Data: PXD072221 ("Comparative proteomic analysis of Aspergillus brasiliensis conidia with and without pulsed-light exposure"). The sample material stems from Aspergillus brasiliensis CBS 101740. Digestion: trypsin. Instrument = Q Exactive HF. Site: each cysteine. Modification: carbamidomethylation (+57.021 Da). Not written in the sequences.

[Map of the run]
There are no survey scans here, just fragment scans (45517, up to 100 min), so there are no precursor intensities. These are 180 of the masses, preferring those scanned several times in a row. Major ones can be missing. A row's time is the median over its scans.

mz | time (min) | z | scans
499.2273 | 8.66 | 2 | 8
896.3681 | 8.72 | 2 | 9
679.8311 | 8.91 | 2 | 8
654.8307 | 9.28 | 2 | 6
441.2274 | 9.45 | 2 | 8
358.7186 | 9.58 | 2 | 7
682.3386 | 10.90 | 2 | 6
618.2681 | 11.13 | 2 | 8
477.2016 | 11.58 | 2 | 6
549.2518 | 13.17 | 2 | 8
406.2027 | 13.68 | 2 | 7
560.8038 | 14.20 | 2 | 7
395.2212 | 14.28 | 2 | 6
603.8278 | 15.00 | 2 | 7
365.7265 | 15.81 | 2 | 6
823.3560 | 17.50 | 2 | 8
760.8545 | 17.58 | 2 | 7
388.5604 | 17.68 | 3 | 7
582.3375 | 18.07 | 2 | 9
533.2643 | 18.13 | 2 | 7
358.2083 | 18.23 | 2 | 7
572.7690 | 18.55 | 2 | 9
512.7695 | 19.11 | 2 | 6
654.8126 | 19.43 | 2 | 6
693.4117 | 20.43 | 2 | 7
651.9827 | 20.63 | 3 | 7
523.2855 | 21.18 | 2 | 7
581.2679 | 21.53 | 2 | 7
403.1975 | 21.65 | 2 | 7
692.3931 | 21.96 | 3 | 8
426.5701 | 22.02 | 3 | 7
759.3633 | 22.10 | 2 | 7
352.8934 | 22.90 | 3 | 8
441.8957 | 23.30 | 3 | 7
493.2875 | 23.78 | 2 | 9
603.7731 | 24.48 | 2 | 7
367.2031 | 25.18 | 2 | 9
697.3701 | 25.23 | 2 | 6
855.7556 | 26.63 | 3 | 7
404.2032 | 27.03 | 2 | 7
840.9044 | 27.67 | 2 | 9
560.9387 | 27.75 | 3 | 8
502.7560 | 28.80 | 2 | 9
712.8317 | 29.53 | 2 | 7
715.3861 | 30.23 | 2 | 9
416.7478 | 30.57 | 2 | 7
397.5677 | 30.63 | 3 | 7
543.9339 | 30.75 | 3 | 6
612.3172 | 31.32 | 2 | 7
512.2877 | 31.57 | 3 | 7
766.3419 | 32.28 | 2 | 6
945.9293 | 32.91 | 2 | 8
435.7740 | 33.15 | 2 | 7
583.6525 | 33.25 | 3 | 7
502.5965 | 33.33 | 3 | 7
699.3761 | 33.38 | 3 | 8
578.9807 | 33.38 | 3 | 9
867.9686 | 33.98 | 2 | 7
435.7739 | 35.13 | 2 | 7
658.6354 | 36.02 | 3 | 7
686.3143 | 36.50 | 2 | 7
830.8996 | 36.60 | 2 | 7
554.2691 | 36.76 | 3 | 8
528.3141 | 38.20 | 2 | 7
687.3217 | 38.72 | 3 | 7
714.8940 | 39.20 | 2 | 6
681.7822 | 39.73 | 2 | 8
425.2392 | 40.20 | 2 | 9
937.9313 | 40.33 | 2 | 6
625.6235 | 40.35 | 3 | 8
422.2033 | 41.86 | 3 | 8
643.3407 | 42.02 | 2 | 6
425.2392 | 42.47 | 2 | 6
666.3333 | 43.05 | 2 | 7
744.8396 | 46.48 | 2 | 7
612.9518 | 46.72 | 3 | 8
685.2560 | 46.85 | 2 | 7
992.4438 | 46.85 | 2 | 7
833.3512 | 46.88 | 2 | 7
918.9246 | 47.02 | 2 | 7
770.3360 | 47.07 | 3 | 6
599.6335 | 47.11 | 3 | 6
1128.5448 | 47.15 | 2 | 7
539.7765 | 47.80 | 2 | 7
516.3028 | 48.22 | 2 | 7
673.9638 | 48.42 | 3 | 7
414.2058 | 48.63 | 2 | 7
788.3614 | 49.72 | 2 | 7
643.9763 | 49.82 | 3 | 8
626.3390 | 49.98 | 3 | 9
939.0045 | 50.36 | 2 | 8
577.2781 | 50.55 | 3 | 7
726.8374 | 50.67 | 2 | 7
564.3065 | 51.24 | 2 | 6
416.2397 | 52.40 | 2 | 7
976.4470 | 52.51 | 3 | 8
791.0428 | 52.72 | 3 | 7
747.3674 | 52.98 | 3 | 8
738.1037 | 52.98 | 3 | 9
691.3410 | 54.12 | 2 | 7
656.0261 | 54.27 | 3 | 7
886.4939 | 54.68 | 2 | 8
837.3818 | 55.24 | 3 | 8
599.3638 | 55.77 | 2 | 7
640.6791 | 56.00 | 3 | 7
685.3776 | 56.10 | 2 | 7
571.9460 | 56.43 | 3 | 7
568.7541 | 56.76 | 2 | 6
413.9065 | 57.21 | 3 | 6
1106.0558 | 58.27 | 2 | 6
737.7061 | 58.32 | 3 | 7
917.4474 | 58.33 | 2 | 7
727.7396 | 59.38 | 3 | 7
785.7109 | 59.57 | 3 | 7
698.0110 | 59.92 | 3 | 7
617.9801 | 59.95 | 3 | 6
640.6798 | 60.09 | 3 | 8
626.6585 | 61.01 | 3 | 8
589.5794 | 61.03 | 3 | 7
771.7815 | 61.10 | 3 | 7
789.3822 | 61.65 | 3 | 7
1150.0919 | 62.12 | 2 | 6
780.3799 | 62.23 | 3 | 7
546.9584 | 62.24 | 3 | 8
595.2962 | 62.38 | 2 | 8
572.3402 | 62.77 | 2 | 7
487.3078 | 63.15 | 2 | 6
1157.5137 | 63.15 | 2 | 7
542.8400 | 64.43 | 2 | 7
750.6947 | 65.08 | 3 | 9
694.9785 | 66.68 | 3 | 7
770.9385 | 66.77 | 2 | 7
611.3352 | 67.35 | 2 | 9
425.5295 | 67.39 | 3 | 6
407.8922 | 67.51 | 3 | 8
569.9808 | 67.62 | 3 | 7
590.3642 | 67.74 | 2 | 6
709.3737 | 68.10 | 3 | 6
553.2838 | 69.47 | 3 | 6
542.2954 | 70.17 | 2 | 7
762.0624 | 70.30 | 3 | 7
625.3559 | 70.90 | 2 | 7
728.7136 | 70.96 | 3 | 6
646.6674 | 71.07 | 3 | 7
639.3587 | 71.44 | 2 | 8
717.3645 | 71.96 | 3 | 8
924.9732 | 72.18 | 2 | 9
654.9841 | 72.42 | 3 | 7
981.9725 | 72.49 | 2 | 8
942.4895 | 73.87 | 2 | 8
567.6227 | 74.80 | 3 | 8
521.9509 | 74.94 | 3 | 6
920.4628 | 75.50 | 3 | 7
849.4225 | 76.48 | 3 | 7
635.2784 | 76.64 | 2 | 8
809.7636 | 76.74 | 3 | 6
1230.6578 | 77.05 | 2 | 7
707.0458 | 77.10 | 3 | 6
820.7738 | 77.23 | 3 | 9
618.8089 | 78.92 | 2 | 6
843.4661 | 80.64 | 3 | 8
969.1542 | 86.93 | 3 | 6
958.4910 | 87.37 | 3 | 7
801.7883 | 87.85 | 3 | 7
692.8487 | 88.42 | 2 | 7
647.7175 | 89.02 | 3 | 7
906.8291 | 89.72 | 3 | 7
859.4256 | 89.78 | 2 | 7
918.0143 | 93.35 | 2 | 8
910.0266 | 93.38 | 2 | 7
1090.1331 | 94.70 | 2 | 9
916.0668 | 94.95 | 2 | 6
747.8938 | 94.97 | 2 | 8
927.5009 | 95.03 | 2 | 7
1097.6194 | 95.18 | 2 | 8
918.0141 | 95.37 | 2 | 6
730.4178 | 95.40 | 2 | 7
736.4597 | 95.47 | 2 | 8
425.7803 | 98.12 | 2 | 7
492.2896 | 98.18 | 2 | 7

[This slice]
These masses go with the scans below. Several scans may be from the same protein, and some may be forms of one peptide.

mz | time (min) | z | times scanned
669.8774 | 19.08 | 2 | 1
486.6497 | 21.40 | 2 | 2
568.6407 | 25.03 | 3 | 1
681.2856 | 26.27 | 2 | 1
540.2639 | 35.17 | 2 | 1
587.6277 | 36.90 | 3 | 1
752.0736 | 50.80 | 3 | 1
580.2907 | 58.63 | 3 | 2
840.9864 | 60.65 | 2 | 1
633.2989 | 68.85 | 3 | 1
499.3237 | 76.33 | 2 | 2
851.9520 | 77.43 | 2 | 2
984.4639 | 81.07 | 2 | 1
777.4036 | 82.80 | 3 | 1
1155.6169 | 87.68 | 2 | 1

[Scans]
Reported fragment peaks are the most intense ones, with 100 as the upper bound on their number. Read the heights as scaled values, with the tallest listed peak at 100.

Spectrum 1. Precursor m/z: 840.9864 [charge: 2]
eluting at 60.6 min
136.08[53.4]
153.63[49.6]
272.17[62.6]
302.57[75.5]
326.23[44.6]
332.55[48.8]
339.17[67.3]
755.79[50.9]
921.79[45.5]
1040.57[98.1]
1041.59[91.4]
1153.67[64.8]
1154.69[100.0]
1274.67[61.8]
Sequences that fit:
1. QLNAVISQQIGGVVPR as its M+2 isotope - 0.60
Fragment matches:
ion	m/z
y2	272.17
y10	1040.57
y11	1153.67
b3-NH3	339.17

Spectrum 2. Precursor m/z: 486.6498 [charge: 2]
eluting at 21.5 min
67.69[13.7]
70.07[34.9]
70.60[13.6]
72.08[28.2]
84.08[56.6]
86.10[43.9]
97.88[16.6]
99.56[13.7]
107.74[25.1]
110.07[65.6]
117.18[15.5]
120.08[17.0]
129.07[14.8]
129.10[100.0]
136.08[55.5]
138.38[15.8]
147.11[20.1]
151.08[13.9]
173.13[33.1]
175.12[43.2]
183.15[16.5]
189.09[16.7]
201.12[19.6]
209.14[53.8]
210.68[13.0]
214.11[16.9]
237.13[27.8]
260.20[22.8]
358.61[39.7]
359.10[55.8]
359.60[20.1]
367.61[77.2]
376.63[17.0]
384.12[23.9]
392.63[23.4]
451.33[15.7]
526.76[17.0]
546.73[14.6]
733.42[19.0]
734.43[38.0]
Sequences that fit: no reliable match

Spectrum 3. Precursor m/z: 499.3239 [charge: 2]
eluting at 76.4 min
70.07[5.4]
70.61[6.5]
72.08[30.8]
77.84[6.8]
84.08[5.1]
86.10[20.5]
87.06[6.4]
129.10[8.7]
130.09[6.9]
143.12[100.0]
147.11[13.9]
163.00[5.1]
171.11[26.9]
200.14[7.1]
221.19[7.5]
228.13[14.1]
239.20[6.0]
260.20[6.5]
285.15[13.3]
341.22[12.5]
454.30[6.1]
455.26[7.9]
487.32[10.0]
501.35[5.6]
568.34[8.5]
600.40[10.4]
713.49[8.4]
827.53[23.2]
Sequences that fit:
1. AVNLLNLLK - 0.99
Fragment matches:
ion	m/z
y1	147.11
y2	260.20
y4	487.32
y5	600.40
y6	713.49
y7	827.53
b2	171.11
b3	285.15
y1-H2O	129.10
y1-NH3	130.09
a2	143.12
int. NL-CO	200.14
int. NL	228.13
int. NLL	341.22
int. LLNL	454.30
int. NLLN	455.26
imm(V)	72.08
imm(K-NH3)	84.08
imm(L/I)	86.10
imm(N)	87.06

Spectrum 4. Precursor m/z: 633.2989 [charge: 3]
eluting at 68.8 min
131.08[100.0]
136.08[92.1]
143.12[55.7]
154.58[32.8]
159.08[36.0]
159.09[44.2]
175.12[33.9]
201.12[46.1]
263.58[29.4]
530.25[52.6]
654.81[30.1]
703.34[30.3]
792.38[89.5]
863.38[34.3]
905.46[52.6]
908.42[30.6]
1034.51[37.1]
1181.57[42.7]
Sequences that fit:
1. SAGDESGLFELYVMHSR - 0.90
Fragment matches:
ion	m/z
y1	175.12
y4	530.25
y6	792.38
y7	905.46
y8	1034.51
y9	1181.57
b2	159.08
a2	131.08
imm(Y)	136.08

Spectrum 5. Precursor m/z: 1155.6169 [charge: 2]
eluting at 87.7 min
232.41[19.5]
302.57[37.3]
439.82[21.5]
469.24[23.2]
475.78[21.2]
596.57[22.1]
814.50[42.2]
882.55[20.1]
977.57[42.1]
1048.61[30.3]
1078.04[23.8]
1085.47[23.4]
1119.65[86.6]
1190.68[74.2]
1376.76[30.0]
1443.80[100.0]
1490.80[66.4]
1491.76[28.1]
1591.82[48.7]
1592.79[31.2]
Sequences that fit:
1. YGITNGLTNWAAAYATGLLLAR - 0.90
Fragment matches:
ion	m/z
y8	814.50
y9	977.57
y10	1048.61
y11	1119.65
y12	1190.68
y13	1376.76
y14	1490.80

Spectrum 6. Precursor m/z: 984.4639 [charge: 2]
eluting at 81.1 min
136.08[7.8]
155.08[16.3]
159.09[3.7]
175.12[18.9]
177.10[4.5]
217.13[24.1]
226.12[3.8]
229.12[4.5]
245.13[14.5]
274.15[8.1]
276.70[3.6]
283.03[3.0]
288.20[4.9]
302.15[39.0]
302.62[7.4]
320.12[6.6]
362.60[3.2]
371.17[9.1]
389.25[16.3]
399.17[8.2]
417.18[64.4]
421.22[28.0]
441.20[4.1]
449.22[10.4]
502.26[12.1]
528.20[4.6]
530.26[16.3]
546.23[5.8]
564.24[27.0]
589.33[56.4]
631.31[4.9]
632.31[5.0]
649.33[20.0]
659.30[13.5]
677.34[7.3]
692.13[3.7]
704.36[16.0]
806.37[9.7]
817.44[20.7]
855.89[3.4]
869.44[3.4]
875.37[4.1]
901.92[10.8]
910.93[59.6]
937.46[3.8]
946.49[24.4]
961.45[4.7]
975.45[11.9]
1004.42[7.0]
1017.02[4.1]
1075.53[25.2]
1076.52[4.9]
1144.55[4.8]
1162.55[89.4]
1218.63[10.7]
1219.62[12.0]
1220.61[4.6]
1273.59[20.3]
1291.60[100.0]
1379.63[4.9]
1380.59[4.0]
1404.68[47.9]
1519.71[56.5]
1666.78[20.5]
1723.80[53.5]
Sequences that fit:
1. FPGFDIESEELDAETLR - 0.99
Fragment matches:
ion	m/z
y1	175.12
y2	288.20
y3	389.25
y5	589.33
y6	704.36
y7	817.44
y8	946.49
y9	1075.53
y10	1162.55
y11	1291.60
y12	1404.68
y13	1519.71
y14	1666.78
y15	1723.80
y16++	910.93
b2	245.13
b3	302.15
b4	449.22
b5	564.24
b6	677.34
b7	806.37
y10-H2O	1144.55
y11-H2O	1273.59
y16-H2O++	901.92
b5-H2O	546.23
b9-H2O	1004.42
a2	217.13
a3	274.15
a4	421.22
a6	649.33
prec-H2O++	975.45
int. PG	155.08
int. DI	229.12
int. GFD	320.12
int. PGFD	417.18
int. PGFDI	530.26
int. PGFDIE	659.30

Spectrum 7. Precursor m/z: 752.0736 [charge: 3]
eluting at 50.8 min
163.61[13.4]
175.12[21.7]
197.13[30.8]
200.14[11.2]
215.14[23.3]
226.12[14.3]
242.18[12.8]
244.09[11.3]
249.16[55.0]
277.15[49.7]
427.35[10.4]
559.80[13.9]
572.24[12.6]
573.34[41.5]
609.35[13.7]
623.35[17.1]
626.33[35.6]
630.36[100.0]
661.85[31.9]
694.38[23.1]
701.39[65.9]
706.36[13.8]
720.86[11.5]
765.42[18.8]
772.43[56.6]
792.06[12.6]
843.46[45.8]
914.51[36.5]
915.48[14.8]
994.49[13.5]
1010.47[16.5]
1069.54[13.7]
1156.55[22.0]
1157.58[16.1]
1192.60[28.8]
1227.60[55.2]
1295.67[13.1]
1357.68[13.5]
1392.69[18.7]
Sequences that fit:
1. KIPELNTETAATAAAAAGPSTLR - 0.90
Fragment matches:
ion	m/z
y1	175.12
y5	573.34
y6	630.36
y7	701.39
y8	772.43
y9	843.46
y10	914.51
b2	242.18
b14++	706.36
b12-H2O++	626.33
b13-H2O++	661.85
int. TL-H2O	197.13
int. TL	215.14
int. AGP	226.12

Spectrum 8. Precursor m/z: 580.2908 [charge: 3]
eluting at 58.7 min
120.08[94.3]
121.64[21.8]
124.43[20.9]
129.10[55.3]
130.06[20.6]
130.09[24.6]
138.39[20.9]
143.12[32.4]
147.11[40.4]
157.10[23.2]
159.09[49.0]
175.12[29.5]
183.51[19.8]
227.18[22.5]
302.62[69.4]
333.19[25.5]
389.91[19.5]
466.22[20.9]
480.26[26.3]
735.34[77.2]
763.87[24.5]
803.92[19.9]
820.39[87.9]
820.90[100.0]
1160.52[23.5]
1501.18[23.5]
Sequences that fit: no confident match

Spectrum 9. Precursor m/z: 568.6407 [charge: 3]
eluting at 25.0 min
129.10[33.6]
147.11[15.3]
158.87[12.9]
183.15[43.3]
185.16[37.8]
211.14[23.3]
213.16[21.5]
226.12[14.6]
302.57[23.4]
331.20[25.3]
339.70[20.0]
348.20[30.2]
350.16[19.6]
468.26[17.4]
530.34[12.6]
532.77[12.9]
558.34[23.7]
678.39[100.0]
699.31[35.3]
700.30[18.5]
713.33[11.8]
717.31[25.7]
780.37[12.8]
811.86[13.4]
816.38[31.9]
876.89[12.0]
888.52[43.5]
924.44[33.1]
Sequences that fit:
1. DKSNGQSVPIPLHPSK - 0.90
Fragment matches:
ion	m/z
y1	147.11
y3	331.20
y4	468.26
y6	678.39
y6++	339.70
y8	888.52
b7	717.31
b8	816.38
y1-H2O	129.10
b2-H2O	226.12
b7-H2O	699.31
b7-H2O++	350.16
int. PI-CO	183.15
int. PI	211.14
int. PLH	348.20
int. PIPLH	558.34

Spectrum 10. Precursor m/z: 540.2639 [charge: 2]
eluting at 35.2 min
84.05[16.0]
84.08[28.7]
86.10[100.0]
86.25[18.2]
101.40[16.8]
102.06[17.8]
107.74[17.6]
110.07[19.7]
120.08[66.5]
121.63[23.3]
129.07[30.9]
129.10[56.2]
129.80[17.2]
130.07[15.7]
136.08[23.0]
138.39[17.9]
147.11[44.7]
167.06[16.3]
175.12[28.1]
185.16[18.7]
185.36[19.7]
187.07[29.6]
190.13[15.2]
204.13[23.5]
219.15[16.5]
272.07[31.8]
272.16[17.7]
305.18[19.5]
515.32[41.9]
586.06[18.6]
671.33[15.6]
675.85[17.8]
Sequences that fit:
1. QCEFPLTGK - 0.98
Fragment matches:
ion	m/z
y1	147.11
y2	204.13
y3	305.18
y5	515.32
y1-H2O	129.10
b2-NH3	272.07
int. LTG	272.16
imm(E-H2O)	84.05
imm(K-NH3)	84.08
imm(L/I)	86.10
imm(E)	102.06
imm(F)	120.08

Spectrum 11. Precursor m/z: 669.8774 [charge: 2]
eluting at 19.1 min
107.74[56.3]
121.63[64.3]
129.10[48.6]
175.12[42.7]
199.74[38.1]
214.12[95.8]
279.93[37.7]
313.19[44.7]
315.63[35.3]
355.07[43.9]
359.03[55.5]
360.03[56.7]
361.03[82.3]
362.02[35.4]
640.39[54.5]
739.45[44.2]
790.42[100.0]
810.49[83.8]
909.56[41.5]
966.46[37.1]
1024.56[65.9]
Sequences that fit:
1. SGGLDVAVVTHKR - 0.90
Fragment matches:
ion	m/z
y1	175.12
y5	640.39
y6	739.45
y7	810.49
y8	909.56

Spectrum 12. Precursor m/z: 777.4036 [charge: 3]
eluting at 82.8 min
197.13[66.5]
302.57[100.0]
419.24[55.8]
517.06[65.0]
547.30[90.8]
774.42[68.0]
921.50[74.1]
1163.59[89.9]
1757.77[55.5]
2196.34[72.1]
Sequences that fit:
1. VPGTPYQLDPVNGAFNIGAMIR - 0.90
Fragment matches:
ion	m/z
y3	419.24
y5	547.30
y7	774.42
y11	1163.59
b2	197.13

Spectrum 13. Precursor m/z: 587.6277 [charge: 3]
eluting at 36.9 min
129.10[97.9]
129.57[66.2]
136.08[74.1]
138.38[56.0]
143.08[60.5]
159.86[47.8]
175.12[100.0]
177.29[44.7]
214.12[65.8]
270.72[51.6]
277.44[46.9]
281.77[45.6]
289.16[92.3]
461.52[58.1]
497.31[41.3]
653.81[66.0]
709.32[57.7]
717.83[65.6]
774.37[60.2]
Sequences that fit:
1. AAALQAGFLRDENDNR - 0.90
Fragment matches:
ion	m/z
y1	175.12
y2	289.16
y11++	653.81
y12++	717.83
y13++	774.37
b2	143.08
b3	214.12
y12-NH3++	709.32

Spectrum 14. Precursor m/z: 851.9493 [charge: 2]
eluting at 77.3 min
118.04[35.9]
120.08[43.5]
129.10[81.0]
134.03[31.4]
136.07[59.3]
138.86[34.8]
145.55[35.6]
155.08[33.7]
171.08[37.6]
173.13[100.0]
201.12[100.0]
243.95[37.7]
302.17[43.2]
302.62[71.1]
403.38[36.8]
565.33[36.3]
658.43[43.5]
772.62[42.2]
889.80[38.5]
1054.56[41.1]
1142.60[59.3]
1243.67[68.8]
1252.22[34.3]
Sequences that fit:
1. SLTSATSDYIVYALAK - 0.90
Fragment matches:
ion	m/z
y5	565.33
y10	1142.60
y11	1243.67
b2	201.12
b3	302.17
y1-H2O	129.10
a2	173.13
imm(Y)	136.07

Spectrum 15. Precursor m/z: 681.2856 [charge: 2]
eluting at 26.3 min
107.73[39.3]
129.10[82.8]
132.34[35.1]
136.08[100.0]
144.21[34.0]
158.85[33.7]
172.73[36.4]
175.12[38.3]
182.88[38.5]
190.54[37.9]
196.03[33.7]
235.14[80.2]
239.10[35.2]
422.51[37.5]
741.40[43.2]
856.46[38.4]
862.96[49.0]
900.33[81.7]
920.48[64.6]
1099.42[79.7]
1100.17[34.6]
Sequences that fit:
1. VYAQCEECFR - 0.90
Fragment matches:
ion	m/z
y1	175.12
y6	900.33
y8	1099.42
a2	235.14
imm(Y)	136.08

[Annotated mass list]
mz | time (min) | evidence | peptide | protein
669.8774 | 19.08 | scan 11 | SGGLDVAVVTHKR | Actin (A0A1L9UFP9)
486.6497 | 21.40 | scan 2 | unlabelled | -
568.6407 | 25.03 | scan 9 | DKSNGQSVPIPLHPSK | Uncharacterized protein (A0A1L9V2Y9)
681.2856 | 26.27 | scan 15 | VYAQCEECFR | Nuclear pore complex protein Nup85 (A0A1L9U4G9)
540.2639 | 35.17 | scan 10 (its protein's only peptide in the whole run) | QCEFPLTGK | Succinyl-CoA:3-ketoacid-coenzyme A transferase (A0A1L9UNC4) (rests on one peptide)
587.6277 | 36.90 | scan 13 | AAALQAGFLRDENDNR | Uncharacterized protein (A0A1L9URU5)
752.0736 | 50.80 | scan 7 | KIPELNTETAATAAAAAGPSTLR | EDC4-like protein pdc1 beta-propeller domain-containing protein (A0A1L9UMN5)
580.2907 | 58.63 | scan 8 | unlabelled | -
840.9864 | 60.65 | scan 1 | QLNAVISQQIGGVVPR as its M+2 isotope (uncertain) | EDC4-like protein pdc1 beta-propeller domain-containing protein (A0A1L9UMN5), if the peptide is right
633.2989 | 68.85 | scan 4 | SAGDESGLFELYVMHSR | EDC4-like protein pdc1 beta-propeller domain-containing protein (A0A1L9UMN5)
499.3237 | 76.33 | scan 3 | AVNLLNLLK | EDC4-like protein pdc1 beta-propeller domain-containing protein (A0A1L9UMN5)
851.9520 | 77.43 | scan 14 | SLTSATSDYIVYALAK | EDC4-like protein pdc1 beta-propeller domain-containing protein (A0A1L9UMN5)
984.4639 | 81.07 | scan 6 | FPGFDIESEELDAETLR | Large ribosomal subunit protein uL18 C-terminal eukaryotes domain-containing protein (A0A1L9UQ42)
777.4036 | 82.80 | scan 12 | VPGTPYQLDPVNGAFNIGAMIR | 2-methylcitrate dehydratase (A0A1L9UBK0)
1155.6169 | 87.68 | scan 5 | YGITNGLTNWAAAYATGLLLAR | Large ribosomal subunit protein uL18 C-terminal eukaryotes domain-containing protein (A0A1L9UQ42)

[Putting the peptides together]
- Scans 3, 4, 7 and 14: 4 peptides of EDC4-like protein pdc1 beta-propeller domain-containing protein (ASPBRDRAFT_42762, A0A1L9UMN5). These scans cover residues 130-138, 550-565, 929-945 and 1014-1036 of its 1544 residues. Scan 1 may belong here too.
- Scans 5 and 6: 2 peptides of Large ribosomal subunit protein uL18 C-terminal eukaryotes domain-containing protein (ASPBRDRAFT_205847, A0A1L9UQ42). These scans cover residues 90-111 and 187-203 of its 304 residues.